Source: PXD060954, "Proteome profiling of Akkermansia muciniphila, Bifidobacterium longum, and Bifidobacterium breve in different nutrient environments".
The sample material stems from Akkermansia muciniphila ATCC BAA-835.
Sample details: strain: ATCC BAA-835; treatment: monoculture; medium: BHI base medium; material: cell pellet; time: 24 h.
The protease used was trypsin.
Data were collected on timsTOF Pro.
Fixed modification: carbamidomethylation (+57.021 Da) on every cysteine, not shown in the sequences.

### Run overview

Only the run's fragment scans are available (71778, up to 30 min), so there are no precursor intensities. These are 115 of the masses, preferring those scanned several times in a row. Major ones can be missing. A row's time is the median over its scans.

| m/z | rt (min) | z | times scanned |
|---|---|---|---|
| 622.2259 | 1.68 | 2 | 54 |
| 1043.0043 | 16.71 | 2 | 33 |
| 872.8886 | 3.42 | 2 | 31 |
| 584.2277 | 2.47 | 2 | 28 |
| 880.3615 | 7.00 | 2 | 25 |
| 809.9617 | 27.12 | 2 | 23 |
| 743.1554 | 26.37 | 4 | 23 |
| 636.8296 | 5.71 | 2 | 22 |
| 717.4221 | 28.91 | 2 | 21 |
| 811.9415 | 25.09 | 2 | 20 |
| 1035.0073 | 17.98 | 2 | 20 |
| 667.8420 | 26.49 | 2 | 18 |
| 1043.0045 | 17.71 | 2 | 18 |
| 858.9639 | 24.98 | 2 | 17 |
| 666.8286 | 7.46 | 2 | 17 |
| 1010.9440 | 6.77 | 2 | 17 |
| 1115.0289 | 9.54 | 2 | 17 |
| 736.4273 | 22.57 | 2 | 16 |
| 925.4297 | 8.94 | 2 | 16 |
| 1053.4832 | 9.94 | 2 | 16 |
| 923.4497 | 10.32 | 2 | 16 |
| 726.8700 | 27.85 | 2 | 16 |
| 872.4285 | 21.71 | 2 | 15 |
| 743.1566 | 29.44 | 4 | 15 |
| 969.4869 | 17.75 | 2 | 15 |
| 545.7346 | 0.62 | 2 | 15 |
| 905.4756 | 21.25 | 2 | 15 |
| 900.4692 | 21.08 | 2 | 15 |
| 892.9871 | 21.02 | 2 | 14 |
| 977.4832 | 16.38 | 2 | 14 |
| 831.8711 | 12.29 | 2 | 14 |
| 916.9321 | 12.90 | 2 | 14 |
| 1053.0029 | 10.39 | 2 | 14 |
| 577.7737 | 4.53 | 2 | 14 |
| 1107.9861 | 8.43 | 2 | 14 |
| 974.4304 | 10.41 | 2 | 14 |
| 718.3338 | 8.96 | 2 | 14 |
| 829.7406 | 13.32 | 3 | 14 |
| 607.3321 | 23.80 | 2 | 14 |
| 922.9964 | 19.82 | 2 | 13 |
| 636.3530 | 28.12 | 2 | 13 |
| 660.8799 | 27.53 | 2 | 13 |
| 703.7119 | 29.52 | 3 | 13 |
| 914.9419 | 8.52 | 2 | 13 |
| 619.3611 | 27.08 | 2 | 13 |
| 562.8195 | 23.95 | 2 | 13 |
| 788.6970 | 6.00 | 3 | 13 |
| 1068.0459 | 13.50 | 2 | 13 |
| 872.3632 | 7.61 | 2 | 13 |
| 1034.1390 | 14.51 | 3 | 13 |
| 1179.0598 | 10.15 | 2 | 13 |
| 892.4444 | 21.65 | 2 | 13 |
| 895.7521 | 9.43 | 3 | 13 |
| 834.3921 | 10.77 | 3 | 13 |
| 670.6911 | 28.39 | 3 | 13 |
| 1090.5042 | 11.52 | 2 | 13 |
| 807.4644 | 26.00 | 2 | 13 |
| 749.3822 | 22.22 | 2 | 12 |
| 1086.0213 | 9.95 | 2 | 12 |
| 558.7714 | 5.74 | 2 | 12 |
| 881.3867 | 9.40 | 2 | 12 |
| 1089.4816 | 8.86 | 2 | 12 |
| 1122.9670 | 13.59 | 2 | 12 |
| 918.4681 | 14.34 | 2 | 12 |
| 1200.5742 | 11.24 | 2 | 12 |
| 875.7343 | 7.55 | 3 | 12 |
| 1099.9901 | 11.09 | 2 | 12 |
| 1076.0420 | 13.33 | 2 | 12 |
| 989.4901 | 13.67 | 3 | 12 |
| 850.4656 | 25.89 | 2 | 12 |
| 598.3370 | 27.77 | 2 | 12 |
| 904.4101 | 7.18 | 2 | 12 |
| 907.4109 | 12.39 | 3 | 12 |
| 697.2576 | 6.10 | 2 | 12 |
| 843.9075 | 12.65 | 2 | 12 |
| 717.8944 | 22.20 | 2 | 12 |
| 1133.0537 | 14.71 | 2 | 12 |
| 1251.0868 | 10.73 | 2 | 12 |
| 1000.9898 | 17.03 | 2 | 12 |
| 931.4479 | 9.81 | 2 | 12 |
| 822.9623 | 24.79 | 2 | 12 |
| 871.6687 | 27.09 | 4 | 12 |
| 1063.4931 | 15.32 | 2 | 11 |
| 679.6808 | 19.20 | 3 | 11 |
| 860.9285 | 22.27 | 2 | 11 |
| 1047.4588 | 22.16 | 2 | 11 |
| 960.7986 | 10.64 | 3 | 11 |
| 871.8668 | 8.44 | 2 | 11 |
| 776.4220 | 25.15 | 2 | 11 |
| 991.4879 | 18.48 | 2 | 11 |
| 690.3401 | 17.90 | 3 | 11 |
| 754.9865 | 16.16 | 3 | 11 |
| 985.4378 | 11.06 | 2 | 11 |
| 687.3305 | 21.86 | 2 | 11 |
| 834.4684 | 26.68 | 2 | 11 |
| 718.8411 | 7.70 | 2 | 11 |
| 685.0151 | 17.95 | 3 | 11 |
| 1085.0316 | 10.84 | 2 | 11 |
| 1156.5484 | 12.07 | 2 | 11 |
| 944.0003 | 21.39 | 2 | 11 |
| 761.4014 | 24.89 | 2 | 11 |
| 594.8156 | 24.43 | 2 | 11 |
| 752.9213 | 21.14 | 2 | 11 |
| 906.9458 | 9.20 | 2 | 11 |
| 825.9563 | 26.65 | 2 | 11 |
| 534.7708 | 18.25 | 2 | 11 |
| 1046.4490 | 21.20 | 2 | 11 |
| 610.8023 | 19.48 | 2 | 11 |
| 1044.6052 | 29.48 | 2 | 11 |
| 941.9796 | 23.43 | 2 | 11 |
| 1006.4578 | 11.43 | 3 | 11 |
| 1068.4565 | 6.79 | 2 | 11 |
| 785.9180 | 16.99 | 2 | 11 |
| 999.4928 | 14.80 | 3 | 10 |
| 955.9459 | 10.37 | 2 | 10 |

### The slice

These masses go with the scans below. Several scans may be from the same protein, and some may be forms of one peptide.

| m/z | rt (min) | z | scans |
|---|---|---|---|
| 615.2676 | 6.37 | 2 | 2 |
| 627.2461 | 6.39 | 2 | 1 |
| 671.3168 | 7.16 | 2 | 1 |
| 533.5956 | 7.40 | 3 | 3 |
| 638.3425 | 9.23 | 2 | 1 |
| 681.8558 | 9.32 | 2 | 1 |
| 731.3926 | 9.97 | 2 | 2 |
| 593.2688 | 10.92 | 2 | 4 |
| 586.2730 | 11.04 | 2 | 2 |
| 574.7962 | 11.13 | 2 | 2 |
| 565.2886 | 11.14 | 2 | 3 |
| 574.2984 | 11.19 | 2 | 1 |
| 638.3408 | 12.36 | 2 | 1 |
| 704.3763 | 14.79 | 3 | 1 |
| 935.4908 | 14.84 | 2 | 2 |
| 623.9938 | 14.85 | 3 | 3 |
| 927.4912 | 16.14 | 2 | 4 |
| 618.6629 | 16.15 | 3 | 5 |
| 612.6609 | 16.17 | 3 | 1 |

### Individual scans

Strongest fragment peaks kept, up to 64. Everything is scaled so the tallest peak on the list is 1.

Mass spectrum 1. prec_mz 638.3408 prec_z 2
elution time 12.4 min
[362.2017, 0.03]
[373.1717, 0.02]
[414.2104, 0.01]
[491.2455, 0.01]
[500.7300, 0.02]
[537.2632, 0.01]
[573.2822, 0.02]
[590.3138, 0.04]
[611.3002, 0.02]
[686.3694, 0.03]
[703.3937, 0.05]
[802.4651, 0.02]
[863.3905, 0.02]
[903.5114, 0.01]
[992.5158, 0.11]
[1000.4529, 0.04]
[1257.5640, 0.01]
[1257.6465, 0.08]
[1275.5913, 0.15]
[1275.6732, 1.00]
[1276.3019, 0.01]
First choice: KDETVIVEGSAK, probability 0.90
Fragment matches:
362.20 y4
373.17 b3
491.25 y5
573.28 b5
590.31 y6
686.37 b6
703.39 y7
802.47 y8
903.51 y9
1275.67 parent

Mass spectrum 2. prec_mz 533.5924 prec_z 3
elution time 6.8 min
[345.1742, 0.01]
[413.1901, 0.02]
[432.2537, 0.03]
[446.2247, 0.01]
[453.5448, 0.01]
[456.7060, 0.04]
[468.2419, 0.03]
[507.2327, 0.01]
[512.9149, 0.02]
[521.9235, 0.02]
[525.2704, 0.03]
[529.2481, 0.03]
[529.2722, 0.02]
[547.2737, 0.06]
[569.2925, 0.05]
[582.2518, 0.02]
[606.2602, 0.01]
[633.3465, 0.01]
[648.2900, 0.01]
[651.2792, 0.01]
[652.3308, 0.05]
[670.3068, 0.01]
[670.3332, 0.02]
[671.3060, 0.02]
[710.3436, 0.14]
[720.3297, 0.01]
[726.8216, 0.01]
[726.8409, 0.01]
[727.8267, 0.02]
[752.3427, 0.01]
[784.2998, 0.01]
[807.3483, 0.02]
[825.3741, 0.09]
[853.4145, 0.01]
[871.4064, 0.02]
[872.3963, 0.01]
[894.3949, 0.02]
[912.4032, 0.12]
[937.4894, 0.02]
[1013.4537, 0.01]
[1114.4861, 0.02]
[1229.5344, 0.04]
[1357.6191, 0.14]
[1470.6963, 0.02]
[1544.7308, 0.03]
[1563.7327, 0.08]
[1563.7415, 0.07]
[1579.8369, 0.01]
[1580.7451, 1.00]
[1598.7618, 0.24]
First choice: QIKDTTSDYDREK, probability 0.99
Fragment matches:
345.17 internal-KDT
413.19 y6(2+)
432.25 y3
446.22 internal-KDTT
456.71 y7(2+)
468.24 b4-NH3
507.23 y8(2+)
529.27 y4-H2O
547.27 y4
569.29 b5-NH3
606.26 y10-H2O(2+)
670.31 y11-H2O(2+)
670.33 b6-NH3
710.34 y5
726.84 b12(2+)
807.35 y6-H2O
825.37 y6
871.41 b8-H2O
872.40 b8-NH3
894.39 y7-H2O
912.40 y7
1013.45 y8
1114.49 y9
1229.53 y10
1357.62 y11
1470.70 y12
1598.76 parent

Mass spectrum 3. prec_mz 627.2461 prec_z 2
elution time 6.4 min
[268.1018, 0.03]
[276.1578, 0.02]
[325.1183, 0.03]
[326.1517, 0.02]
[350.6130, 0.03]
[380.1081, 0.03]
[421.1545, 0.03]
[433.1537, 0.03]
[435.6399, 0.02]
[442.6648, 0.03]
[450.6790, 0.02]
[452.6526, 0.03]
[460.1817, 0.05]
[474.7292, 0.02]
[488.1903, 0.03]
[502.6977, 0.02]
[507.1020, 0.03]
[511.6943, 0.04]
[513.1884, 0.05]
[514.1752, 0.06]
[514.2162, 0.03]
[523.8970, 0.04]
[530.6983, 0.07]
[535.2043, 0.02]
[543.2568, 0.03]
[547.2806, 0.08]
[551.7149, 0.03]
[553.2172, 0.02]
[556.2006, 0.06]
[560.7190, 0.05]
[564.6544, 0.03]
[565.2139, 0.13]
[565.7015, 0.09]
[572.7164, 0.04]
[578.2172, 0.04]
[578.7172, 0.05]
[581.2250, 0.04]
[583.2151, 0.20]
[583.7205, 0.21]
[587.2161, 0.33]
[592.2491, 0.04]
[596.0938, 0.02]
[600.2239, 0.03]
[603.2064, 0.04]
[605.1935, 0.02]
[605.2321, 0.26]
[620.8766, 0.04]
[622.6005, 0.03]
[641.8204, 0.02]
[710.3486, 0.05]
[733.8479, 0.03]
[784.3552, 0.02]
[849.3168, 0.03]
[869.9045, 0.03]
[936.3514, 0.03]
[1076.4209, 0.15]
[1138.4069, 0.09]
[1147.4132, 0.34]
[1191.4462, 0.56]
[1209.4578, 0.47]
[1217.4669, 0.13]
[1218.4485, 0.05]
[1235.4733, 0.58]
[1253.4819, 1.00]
First choice: DTTSDYDREK and an aluminium ion in place of three protons (+23.958 Da), position not fixed by the fragments, probability 0.40
Fragment matches:
276.16 y2
547.28 y4
560.72 y9-H2O(2+)
710.35 y5
849.32 y6
936.35 y7
1253.48 parent

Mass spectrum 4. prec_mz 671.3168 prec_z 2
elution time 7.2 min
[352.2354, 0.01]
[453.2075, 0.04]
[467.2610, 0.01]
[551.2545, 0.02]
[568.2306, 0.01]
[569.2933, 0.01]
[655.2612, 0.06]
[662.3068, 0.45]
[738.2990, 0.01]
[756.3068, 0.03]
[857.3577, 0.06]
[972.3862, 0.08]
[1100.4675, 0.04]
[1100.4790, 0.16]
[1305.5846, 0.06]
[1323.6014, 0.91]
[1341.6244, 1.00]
Against scan 2, the neutral mass is about 257.14 Da lighter. Moved by the same mass: scan 2's y5 to 453.21 (y3 here), y6 to 568.23 (y4 here), y7 to 655.26 (y5 here), y8 to 756.31 (y6 here), y9 to 857.36 (y7 here).
First choice: QIKDTTSDYDR, probability 0.99
Fragment matches:
352.24 b3-H2O
453.21 y3
467.26 b4-H2O
568.23 y4
569.29 b5-NH3
655.26 y5
662.31 parent-H2O(2+)
738.30 y6-H2O
756.31 y6
857.36 y7
972.39 y8
1100.48 y9
1341.62 parent

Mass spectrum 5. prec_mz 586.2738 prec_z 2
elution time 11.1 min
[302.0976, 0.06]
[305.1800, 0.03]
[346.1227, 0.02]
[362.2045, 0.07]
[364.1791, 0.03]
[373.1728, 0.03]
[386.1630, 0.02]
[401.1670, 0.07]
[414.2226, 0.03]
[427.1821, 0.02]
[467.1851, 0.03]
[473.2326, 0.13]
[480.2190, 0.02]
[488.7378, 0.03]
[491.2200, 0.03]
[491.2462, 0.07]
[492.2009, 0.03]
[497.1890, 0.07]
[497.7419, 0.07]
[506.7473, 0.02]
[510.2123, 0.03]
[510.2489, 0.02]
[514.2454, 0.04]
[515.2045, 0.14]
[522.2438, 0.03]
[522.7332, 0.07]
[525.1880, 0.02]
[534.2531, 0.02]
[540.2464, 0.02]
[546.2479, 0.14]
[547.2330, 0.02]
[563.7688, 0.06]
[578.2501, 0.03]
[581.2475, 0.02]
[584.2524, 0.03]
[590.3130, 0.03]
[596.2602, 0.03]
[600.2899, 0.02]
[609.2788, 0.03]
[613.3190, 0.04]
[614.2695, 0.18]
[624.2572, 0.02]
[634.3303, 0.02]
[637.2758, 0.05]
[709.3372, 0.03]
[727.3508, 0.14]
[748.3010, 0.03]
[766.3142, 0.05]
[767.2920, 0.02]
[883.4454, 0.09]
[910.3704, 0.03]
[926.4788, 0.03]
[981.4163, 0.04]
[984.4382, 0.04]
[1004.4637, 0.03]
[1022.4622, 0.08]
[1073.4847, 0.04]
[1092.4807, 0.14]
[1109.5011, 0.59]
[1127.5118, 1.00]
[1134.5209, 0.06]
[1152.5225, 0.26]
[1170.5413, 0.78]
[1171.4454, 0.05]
First choice: DETVIVEGSAK + an aluminium ion in place of three protons (+23.958 Da) (site open), probability 0.40
Fragment matches:
305.18 y3
346.12 b3
362.20 y4
364.18 y7(2+)
427.18 b4-H2O
497.19 y5-H2O
515.20 y5
596.26 y6-H2O
614.27 y6
709.34 y7-H2O
727.35 y7

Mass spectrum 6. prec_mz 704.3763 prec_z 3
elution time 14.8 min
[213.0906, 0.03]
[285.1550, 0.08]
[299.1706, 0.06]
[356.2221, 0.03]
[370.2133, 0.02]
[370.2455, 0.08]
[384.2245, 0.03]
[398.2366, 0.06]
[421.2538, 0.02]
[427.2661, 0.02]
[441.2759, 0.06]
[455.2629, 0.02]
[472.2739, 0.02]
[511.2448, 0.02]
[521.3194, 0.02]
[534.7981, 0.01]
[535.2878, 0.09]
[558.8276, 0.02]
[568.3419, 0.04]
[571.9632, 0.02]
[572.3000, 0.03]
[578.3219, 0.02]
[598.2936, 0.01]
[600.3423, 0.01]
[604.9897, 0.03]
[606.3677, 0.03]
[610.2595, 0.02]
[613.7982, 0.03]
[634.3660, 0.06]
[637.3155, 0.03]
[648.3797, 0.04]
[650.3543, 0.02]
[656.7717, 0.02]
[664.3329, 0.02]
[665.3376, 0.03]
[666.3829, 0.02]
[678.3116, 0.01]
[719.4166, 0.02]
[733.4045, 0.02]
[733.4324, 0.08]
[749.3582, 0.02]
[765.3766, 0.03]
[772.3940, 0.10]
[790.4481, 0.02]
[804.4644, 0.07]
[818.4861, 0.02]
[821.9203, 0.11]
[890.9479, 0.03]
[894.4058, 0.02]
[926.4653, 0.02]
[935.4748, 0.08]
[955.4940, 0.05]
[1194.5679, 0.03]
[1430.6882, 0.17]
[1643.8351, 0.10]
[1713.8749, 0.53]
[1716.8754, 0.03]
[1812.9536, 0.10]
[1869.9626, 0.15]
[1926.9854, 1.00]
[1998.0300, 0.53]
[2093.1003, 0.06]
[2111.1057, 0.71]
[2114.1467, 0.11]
First choice: LAGGVAVIHVGAATETEMKEK, probability 0.99
Fragment matches:
285.16 internal-AGGV
299.17 b4
370.25 a5
398.24 b5
421.25 internal-AVIH
535.29 y4
558.83 b13(2+)
568.34 b7
600.34 b14-H2O(2+)
664.33 y5
765.38 y6
772.39 y14(2+)
818.49 b9
821.92 y15(2+)
935.47 y18(2+)
955.49 y19-NH3(2+)
1194.57 y11
1430.69 y13
1713.87 y16
1812.95 y17
1869.96 y18
1926.99 y19
1998.03 y20
2111.11 parent

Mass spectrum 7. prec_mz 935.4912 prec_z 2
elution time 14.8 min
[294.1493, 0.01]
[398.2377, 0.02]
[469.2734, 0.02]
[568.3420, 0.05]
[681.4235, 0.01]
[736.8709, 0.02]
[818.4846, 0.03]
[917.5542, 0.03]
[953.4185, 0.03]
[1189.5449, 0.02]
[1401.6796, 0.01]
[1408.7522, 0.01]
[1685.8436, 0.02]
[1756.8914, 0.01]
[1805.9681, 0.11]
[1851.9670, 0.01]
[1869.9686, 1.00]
Relative to scan 6, the neutral mass is about 241.14 Da lighter. Recurring here: that scan's b5, b7 and b9. Shifted by that mass: that scan's y4 to 294.15 (y2 here), y11 to 953.42 (y9 here), y13 to 1189.54 (y11 here), y19 to 1685.84 (y17 here), y20 to 1756.89 (y18 here).
First choice: LAGGVAVIHVGAATETEM(+15.99)K, probability 0.99
Fragment matches:
294.15 y2
398.24 b5
469.27 b6
568.34 b7
681.42 b8
736.87 y14(2+)
818.48 b9
917.55 b10
953.42 y9
1189.54 y11
1685.84 y17
1756.89 y18
1869.97 parent

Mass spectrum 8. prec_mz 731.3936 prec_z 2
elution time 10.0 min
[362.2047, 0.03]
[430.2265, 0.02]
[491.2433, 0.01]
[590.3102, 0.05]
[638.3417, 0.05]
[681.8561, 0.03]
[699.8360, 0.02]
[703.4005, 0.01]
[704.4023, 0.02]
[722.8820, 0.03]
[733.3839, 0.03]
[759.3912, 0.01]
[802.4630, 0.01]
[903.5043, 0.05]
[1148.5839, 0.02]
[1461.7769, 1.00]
Against scan 1, the neutral mass is about 186.11 Da heavier. Shared peaks include scan 1's y4, y5, y6, y7, y8 and y9. Shifted by that mass: that scan's b5 to 759.39 (b7 here).
First choice: VSKDETVIVEGSAK, probability 0.99
Fragment matches:
362.20 y4
430.23 b4
491.24 y5
590.31 y6
638.34 y12(2+)
681.86 y13(2+)
703.40 y7
722.88 parent-NH3(2+)
759.39 b7
802.46 y8
903.50 y9
1461.78 parent

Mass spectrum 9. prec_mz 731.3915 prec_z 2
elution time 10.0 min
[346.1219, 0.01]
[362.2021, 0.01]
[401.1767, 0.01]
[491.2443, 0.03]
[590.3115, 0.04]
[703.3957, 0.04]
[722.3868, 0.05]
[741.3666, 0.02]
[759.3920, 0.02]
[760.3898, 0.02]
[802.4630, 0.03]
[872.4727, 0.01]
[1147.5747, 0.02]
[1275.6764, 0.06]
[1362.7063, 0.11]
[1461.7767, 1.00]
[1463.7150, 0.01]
Same precursor as scan 8 and at about the same time. Recurring here: scan 8's b7, y4, y5, y6, y7 and y8.
First choice: VSKDETVIVEGSAK, probability 0.99
Fragment matches:
346.12 internal-DET
362.20 y4
491.24 y5
590.31 y6
703.40 y7
722.39 parent-H2O(2+)
759.39 b7
802.46 y8
872.47 b8
1147.57 y11
1275.68 y12
1362.71 y13
1461.78 parent

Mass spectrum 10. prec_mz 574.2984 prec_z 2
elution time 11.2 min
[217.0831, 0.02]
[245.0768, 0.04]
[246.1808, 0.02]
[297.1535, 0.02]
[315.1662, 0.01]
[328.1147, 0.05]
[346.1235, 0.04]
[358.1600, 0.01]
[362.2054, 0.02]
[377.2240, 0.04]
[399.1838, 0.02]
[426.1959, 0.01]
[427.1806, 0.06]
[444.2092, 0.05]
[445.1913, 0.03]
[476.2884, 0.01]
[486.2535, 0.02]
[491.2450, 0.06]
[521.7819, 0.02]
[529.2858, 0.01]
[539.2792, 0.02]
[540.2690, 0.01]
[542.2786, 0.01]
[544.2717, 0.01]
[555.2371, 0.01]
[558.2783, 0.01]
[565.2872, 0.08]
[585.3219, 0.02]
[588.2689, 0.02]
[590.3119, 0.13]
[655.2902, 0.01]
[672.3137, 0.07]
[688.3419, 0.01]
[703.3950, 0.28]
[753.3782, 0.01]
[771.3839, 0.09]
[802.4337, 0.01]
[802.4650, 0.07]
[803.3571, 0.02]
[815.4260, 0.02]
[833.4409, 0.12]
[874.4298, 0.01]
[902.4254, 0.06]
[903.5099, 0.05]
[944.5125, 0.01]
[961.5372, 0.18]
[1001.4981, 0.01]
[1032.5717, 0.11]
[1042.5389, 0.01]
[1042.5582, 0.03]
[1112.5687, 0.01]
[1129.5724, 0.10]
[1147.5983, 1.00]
Compared with scan 1, this peptide measures about 128.08 Da lighter. The peaks in common include that scan's y4, y5, y6, y7, y8 and y9. Shifted by that mass: that scan's b5 to 445.19 (b4 here), b6 to 558.28 (b5 here).
First choice: DETVIVEGSAK, probability 0.90
Fragment matches:
217.08 a2
245.08 b2
328.11 b3-H2O
346.12 b3
362.21 y4
427.18 b4-H2O
445.19 b4
491.25 y5
540.27 b5-H2O
558.28 b5
565.29 parent-H2O(2+)
590.31 y6
703.40 y7
802.47 y8
903.51 y9
Probably co-isolated: DAKEEVVMVK, charge 2, m/z 574.31; its peaks: y2 246.18, b3 315.17, y3 377.22, b4 444.21, y4 476.29, b6 672.31, b7 771.38, y7 833.44, b8 902.43, y8 961.54, b9 1001.50, y9 1032.57

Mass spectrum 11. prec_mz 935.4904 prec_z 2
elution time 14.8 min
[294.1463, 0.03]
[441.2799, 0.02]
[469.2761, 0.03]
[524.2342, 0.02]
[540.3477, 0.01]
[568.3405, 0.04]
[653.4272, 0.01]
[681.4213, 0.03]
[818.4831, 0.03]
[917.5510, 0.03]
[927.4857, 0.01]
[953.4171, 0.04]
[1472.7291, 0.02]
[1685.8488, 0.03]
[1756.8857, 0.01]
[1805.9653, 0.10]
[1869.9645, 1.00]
The same precursor as scan 7 and at about the same time. The peaks in common include scan 7's b7, b8, b9, b10, y2, y9, y17 and y18.
First choice: LAGGVAVIHVGAATETEM(+15.99)K, probability 0.99
Fragment matches:
294.15 y2
441.28 a6
469.28 b6
524.23 y4
540.35 a7
568.34 b7
653.43 a8
681.42 b8
818.48 b9
917.55 b10
953.42 y9
1472.73 y14
1685.85 y17
1756.89 y18
1869.96 parent

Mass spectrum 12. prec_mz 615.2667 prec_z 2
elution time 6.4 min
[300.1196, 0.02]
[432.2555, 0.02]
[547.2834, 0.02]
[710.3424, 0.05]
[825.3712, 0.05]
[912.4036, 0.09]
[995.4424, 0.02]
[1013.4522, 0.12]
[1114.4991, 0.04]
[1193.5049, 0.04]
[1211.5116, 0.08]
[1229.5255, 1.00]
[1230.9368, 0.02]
Relative to scan 2, the neutral mass is about 369.24 Da lighter. The peaks in common include that scan's y3, y4, y5, y6, y7, y8 and y9.
First choice: DTTSDYDREK, probability 0.99
Fragment matches:
300.12 b3-H2O
432.26 y3
547.28 y4
710.34 y5
825.37 y6
912.40 y7
995.44 y8-H2O
1013.45 y8
1114.50 y9
1229.53 parent

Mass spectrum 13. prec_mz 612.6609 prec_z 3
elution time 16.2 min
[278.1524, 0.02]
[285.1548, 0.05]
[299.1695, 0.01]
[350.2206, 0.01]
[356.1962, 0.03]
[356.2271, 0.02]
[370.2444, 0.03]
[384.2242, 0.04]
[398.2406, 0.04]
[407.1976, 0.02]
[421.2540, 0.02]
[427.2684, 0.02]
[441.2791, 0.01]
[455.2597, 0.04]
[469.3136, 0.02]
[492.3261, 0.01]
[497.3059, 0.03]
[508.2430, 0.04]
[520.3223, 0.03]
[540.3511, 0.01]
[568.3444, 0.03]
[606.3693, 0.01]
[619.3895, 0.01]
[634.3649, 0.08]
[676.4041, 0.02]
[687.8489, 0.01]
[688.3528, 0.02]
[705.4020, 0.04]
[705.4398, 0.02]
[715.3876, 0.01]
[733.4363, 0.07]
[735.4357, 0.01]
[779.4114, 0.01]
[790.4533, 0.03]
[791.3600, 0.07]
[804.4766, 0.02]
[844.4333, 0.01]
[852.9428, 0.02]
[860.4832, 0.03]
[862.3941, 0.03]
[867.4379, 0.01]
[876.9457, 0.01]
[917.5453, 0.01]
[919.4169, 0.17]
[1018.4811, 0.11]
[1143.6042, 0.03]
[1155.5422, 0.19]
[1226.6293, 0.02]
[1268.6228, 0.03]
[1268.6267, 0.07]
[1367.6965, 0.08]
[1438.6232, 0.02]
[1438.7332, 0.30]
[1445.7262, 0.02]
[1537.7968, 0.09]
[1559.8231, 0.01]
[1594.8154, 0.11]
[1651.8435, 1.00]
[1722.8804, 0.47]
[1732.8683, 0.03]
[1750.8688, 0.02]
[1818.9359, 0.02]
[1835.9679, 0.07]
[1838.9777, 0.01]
Compared with scan 11, this peptide measures about 34.01 Da lighter. The peaks in common include that scan's b7 and b10. Shifted by that mass: scan 11's y9 to 919.42, y14 to 1438.73, y17 to 1651.84, y18 to 1722.88.
First choice: LAGGVAVIHVGAAT(-18.01)ETEMK, probability 0.60; else LAGGVAVIHVGAATE(-18.01)TEMK, probability 0.25
Same sequence; the site is what is uncertain.
Fragment matches for the leading candidate:
278.15 y2
285.15 internal-AGGV
299.17 b4
350.22 internal-VIH
370.24 a5
398.24 b5
407.20 y3
421.25 internal-AVIH
508.24 y4
540.35 a7
568.34 b7
715.39 b16(2+)
791.36 y7
852.94 y18-H2O(2+)
862.39 y8
917.55 b10
919.42 y9
1018.48 y10
1155.54 y11
1268.63 y12
1367.70 y13
1438.73 y14
1537.80 y15
1594.82 y16
1651.84 y17
1722.88 y18
1835.97 parent

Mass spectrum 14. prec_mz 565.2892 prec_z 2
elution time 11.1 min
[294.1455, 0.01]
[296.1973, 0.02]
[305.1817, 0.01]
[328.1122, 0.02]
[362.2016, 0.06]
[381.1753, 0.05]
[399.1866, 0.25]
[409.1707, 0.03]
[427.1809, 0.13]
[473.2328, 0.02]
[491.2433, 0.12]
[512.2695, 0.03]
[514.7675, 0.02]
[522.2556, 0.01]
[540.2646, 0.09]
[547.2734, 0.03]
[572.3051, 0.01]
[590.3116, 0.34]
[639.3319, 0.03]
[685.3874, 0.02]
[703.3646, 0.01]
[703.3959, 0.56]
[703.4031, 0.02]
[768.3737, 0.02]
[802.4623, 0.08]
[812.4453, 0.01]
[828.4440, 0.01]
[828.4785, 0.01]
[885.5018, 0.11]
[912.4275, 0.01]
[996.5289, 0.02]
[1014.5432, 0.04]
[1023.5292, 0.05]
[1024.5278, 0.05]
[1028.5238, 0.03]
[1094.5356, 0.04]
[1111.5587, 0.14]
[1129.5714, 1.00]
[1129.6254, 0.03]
Relative to scan 10, the neutral mass is about 18.02 Da lighter. The peaks in common include scan 10's y4, y5, y6, y7 and y8. Moved by the same mass: that scan's b3 to 328.11, b4 to 427.18, b5 to 540.26, y9 to 885.50.
First choice: DET(-18.01)VIVEGSAK, probability 0.85
Fragment matches:
296.20 internal-T(-18.01)VI
305.18 y3
328.11 b3
362.20 y4
399.19 a4
409.17 b4-H2O
427.18 b4
473.23 y5-H2O
491.24 y5
512.27 a5
522.26 b5-H2O
540.26 b5
572.31 y6-H2O
590.31 y6
639.33 b6
685.39 y7-H2O
703.40 y7
768.37 b7
802.46 y8
885.50 y9
912.43 b9
996.53 y10-H2O
1014.54 y10
1129.57 parent

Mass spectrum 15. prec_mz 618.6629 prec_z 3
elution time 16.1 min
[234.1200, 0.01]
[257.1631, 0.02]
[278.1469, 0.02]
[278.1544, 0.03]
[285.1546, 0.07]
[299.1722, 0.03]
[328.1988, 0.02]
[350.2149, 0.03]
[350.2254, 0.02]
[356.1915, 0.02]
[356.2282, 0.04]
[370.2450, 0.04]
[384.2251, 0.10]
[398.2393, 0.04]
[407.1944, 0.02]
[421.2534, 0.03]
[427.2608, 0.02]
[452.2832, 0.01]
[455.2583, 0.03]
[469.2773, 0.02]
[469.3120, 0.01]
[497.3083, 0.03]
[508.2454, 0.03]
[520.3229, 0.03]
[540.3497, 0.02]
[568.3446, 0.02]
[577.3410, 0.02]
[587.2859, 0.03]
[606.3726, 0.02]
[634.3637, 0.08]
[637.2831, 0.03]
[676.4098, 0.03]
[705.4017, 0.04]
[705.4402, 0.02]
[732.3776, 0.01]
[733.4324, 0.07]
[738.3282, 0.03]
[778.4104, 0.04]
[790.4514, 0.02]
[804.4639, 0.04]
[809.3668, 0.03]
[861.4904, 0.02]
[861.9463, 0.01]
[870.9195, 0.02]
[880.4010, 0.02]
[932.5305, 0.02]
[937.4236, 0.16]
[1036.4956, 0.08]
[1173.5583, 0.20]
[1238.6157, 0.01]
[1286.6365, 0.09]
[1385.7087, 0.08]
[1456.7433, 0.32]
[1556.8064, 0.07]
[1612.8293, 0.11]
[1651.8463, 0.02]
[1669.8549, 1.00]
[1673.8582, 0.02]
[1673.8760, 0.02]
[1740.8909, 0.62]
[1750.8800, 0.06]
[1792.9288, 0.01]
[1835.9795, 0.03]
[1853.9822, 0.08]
Relative to scan 11, this peptide measures about 16.00 Da lighter. The peaks in common include that scan's b6 and b7. Shifted by that mass: scan 11's y2 to 278.15, y4 to 508.25, y9 to 937.42, y14 to 1456.74, y17 to 1669.85.
First choice: LAGGVAVIHVGAATETEMK, probability 0.99
Fragment matches:
278.15 y2
285.15 internal-AGGV
299.17 b4
350.21 internal-VIH
370.25 a5
398.24 b5
407.19 y3
421.25 internal-AVIH
469.28 b6
508.25 y4
540.35 a7
568.34 b7
587.29 y11(2+)
637.28 y5
738.33 y6
778.41 y15(2+)
809.37 y7
861.95 y18-H2O(2+)
880.40 y8
937.42 y9
1036.50 y10
1173.56 y11
1286.64 y12
1385.71 y13
1456.74 y14
1612.83 y16
1651.85 y17-H2O
1669.85 y17
1740.89 y18
1853.98 parent

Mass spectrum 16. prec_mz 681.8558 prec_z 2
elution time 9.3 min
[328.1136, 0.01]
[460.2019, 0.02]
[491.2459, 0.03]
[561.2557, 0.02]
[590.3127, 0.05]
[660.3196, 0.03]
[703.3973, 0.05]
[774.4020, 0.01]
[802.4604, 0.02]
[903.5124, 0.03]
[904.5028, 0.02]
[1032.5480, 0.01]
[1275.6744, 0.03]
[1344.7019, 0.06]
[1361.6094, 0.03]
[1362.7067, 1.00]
Against scan 1, the neutral mass is about 87.03 Da heavier. Recurring here: scan 1's y5, y6, y7, y8 and y9. Moved by the same mass: that scan's b3 to 460.20 (b4 here), b5 to 660.32 (b6 here).
First choice: SKDETVIVEGSAK, probability 0.99
Fragment matches:
460.20 b4
491.25 y5
561.26 b5
590.31 y6
660.32 b6
703.40 y7
802.46 y8
903.51 y9
1032.55 y10
1275.67 y12
1362.71 parent

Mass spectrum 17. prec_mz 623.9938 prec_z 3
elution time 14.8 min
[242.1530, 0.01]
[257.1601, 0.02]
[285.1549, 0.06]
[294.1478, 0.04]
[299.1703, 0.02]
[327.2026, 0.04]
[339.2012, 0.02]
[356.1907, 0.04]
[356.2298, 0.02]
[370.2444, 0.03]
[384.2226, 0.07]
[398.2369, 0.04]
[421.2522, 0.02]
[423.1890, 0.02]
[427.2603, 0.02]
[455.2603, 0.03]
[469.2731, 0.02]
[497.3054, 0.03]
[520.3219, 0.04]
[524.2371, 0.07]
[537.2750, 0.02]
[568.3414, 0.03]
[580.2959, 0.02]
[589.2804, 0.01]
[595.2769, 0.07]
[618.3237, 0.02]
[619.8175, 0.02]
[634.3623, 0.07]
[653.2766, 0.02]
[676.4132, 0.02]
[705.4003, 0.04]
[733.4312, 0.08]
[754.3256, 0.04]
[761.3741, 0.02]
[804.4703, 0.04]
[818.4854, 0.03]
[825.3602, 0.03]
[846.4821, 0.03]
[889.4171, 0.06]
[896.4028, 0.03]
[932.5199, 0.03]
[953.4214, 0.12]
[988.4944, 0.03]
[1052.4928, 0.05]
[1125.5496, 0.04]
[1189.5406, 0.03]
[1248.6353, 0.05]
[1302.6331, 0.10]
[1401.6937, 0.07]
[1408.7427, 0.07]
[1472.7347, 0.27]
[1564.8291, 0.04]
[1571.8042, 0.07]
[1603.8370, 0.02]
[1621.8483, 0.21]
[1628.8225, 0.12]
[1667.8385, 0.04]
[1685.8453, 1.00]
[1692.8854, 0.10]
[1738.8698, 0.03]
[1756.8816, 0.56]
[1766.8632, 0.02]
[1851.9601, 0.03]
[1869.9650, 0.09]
Same neutral mass as scan 11, in a different charge state and at about the same time. Recurring here: scan 11's b7, b9, y2, y4, y9, y14, y17 and y18.
First choice: LAGGVAVIHVGAATETEM(+15.99)K, probability 0.99
Fragment matches:
242.15 b3
285.15 internal-AGGV
294.15 y2
299.17 b4
327.20 internal-GVAV
370.24 a5
398.24 b5
421.25 internal-AVIH
423.19 y3
469.27 b6
524.24 y4
568.34 b7
589.28 y5-CH4SO
595.28 y11(2+)
618.32 parent-NH3(3+)
653.28 y5
754.33 y6
818.49 b9
825.36 y7
889.42 y9-CH4SO
896.40 y8
953.42 y9
988.49 y10-CH4SO
1052.49 y10
1125.55 y11-CH4SO
1189.54 y11
1302.63 y12
1401.69 y13
1408.74 y14-CH4SO
1472.73 y14
1564.83 y16-CH4SO
1571.80 y15
1621.85 y17-CH4SO
1628.82 y16
1667.84 y17-H2O
1685.85 y17
1692.89 y18-CH4SO
1738.87 y18-H2O
1756.88 y18
1869.97 parent

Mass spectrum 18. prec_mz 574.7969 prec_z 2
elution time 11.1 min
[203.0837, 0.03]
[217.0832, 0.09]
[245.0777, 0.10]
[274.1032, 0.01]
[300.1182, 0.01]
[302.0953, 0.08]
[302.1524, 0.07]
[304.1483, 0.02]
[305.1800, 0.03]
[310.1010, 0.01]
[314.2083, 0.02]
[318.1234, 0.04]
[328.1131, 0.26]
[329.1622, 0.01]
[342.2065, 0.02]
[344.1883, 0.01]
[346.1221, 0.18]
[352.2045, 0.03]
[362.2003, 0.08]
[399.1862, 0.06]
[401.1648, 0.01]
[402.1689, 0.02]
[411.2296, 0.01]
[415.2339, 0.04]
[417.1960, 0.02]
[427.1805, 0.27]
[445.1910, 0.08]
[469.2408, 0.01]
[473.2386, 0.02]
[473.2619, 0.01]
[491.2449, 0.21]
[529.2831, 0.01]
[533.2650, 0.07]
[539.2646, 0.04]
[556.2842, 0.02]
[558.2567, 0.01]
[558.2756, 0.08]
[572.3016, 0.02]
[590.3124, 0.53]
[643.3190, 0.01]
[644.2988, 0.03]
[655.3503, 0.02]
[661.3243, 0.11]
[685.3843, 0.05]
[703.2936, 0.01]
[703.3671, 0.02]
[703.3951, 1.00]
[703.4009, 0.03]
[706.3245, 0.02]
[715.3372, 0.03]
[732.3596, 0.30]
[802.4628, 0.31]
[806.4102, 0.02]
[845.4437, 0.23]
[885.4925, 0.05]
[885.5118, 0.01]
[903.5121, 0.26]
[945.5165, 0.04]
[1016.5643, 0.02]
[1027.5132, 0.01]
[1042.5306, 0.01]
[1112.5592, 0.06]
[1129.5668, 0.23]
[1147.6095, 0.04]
First choice: DETVIVEGSAK via the M+1 peak, probability 0.99
Fragment matches:
217.08 a2
245.08 b2
274.10 internal-EGS
305.18 y3
314.21 internal-TVI
318.12 a3
328.11 b3-H2O
344.19 y4-H2O
346.12 b3
352.20 y7(2+)
362.20 y4
417.20 a4
427.18 b4-H2O
445.19 b4
473.24 y5-H2O
491.24 y5
558.28 b5
572.30 y6-H2O
590.31 y6
685.38 y7-H2O
703.40 y7
802.46 y8
885.51 y9-H2O
903.51 y9

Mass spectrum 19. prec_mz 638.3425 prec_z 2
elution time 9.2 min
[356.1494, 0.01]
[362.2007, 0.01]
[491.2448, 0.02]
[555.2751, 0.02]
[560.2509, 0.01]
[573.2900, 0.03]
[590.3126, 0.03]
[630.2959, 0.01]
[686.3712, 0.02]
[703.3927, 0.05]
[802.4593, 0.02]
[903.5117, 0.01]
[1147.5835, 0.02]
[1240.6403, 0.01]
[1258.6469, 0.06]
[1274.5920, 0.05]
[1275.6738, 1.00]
The same precursor as scan 1, but 3 min earlier. Shared peaks include scan 1's b5, b6, y4, y5, y6, y7, y8 and y9.
First choice: KDETVIVEGSAK, probability 0.99
Fragment matches:
356.15 b3-NH3
362.20 y4
491.24 y5
555.28 b5-H2O
573.29 b5
590.31 y6
686.37 b6
703.39 y7
802.46 y8
903.51 y9
1147.58 y11
1275.67 parent

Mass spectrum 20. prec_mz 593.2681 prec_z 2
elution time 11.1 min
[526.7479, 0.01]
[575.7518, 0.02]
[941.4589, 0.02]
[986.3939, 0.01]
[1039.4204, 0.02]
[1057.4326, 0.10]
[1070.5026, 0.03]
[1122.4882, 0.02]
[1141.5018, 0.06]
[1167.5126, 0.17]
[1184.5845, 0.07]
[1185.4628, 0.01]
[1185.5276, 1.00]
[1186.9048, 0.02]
First choice: DETVIVEGSAK with a calcium ion in place of two protons (+37.947 Da); the site is not settled, probability 0.40
Fragment matches:
526.75 y10-H2O(2+)
941.46 y9
1039.42 b10
1070.50 y10
1185.53 parent

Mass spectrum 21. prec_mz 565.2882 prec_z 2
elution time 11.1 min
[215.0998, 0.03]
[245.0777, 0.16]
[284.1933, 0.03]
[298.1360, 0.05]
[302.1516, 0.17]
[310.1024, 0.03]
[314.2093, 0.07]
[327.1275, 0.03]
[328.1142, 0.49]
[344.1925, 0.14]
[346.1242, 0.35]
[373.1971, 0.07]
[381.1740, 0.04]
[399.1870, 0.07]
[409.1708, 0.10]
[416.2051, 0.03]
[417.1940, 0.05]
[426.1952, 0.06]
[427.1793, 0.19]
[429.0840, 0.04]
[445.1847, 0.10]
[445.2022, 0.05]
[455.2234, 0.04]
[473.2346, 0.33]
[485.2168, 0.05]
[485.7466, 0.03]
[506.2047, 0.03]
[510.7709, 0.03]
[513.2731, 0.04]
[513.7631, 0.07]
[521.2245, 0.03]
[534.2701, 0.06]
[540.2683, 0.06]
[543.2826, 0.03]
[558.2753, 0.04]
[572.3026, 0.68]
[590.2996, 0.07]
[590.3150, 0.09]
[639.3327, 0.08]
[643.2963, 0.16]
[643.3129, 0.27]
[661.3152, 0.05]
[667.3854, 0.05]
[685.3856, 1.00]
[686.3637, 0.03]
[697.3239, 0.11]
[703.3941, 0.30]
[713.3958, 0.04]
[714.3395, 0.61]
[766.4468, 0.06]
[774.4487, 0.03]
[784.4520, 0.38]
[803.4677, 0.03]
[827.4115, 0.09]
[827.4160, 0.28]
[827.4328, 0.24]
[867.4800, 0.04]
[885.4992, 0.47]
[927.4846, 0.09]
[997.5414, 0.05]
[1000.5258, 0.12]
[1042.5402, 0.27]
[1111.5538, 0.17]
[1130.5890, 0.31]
Against scan 10, the neutral mass is about 18.02 Da lighter. The peaks in common include scan 10's b2, b3 and b5. Shifted by that mass: scan 10's y4 to 344.19, y5 to 473.23, y6 to 572.30, y7 to 685.39, y8 to 784.45.
First choice: DETVIVEGS(-18.01)AK, probability 0.85
Fragment matches:
245.08 b2
314.21 internal-TVI
327.13 internal-EGS(-18.01)A
328.11 b3-H2O
344.19 y4
346.12 b3
427.18 b4-H2O
455.22 y5-H2O
473.23 y5
540.27 b5-H2O
558.28 b5
572.30 y6
639.33 b6-H2O
685.39 y7
766.45 y8-H2O
784.45 y8
885.50 y9

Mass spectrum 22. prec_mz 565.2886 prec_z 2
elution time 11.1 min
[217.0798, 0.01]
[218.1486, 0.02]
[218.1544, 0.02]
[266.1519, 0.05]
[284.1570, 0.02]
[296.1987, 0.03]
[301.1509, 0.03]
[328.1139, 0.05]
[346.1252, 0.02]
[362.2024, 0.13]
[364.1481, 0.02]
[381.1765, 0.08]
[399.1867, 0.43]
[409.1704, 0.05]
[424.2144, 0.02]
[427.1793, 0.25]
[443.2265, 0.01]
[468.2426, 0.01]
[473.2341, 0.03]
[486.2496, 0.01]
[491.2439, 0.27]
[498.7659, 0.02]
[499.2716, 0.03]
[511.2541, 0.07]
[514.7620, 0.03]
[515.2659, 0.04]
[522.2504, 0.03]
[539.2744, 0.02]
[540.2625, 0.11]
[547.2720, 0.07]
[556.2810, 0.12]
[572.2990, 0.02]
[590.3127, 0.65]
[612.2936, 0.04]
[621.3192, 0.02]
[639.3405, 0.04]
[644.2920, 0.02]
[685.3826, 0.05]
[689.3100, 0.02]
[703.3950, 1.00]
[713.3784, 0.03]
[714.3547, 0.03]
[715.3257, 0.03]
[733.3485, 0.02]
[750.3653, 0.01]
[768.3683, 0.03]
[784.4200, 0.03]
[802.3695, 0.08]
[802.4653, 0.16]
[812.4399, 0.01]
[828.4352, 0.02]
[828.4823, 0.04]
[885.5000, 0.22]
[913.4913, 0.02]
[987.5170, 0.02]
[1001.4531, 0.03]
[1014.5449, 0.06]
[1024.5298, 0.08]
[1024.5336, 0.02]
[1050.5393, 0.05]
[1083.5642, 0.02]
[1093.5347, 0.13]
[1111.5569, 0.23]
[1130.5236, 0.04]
Same precursor as scan 14 and at about the same time. Recurring here: that scan's b7, y4, y5, y6, y7, y8, y9 and y10.
First choice: DET(-18.01)VIVEGSAK, probability 0.85
Fragment matches:
217.08 a2
218.15 y2
328.11 b3
362.20 y4
399.19 a4
409.17 b4-H2O
427.18 b4
473.23 y5-H2O
491.24 y5
498.77 y10-H2O(2+)
499.27 y10-H2O(2+) iso1
522.25 b5-H2O
540.26 b5
556.28 parent-H2O(2+)
572.30 y6-H2O
590.31 y6
621.32 b6-H2O
639.34 b6
685.38 y7-H2O
703.40 y7
750.37 b7-H2O
768.37 b7
802.47 y8
885.50 y9
1014.54 y10

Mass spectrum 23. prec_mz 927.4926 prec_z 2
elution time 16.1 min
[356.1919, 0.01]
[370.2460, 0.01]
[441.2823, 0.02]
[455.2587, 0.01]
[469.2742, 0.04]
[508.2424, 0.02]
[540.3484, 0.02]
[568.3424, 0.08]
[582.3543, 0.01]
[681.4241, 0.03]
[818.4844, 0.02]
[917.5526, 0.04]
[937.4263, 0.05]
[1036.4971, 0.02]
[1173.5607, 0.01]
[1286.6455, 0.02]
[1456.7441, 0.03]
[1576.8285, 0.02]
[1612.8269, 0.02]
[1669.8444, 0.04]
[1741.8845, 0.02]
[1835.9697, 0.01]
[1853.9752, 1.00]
The same neutral mass as scan 15, at another charge and at about the same time. Recurring here: scan 15's y4, y9, y10, y11, y12, y14, y16 and y17.
First choice: LAGGVAVIHVGAATETEMK, probability 0.99
Fragment matches:
441.28 a6
469.27 b6
508.24 y4
540.35 a7
568.34 b7
681.42 b8
818.48 b9
917.55 b10
937.43 y9
1036.50 y10
1173.56 y11
1286.65 y12
1456.74 y14
1576.83 b17
1612.83 y16
1669.84 y17
1853.98 parent

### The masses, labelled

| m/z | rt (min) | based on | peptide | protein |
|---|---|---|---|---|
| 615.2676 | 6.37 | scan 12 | DTTSDYDREK | groEL |
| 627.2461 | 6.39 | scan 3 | DTTSDYDREK plus an aluminium ion in place of three protons (+23.958 Da), site not determined (only a guess) | groEL, if the peptide is right |
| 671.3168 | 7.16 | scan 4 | QIKDTTSDYDR | groEL |
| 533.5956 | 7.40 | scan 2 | QIKDTTSDYDREK | groEL |
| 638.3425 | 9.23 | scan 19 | KDETVIVEGSAK | groEL |
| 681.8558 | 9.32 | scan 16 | SKDETVIVEGSAK | groEL |
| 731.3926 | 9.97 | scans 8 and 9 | VSKDETVIVEGSAK | groEL |
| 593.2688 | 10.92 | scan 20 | DETVIVEGSAK plus a calcium ion in place of two protons (+37.947 Da), site not determined (only a guess) | groEL, if the peptide is right |
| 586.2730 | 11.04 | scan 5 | DETVIVEGSAK with an aluminium ion in place of three protons (+23.958 Da) (unlocalised) (only a guess) | groEL, if the peptide is right |
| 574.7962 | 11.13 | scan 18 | DETVIVEGSAK via the M+1 peak | groEL |
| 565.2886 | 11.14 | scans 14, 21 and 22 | DET(-18.01)VIVEGSAK | groEL |
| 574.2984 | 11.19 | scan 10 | DETVIVEGSAK | groEL |
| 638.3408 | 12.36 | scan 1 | KDETVIVEGSAK | groEL |
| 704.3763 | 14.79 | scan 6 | LAGGVAVIHVGAATETEMKEK | groEL |
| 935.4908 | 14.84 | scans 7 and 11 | LAGGVAVIHVGAATETEM(+15.99)K | groEL |
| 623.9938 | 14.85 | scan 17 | LAGGVAVIHVGAATETEM(+15.99)K | groEL |
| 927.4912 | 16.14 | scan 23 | LAGGVAVIHVGAATETEMK | groEL |
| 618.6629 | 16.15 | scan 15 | LAGGVAVIHVGAATETEMK | groEL |
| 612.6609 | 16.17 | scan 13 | LAGGVAVIHVGAAT(-18.01)ETEMK (site uncertain) | groEL |

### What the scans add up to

- Scans 1, 2, 4, 6, 7, 8, 9, 10, 11, 12, 13, 14, 15, 16, 17, 18, 19, 21, 22 and 23: 9 peptides of Chaperonin GroEL (groEL, B2UKV8). These scans cover residues 324-337, 351-363 and 371-391 of its 550 residues. Scans 3, 5 and 20 may belong here too.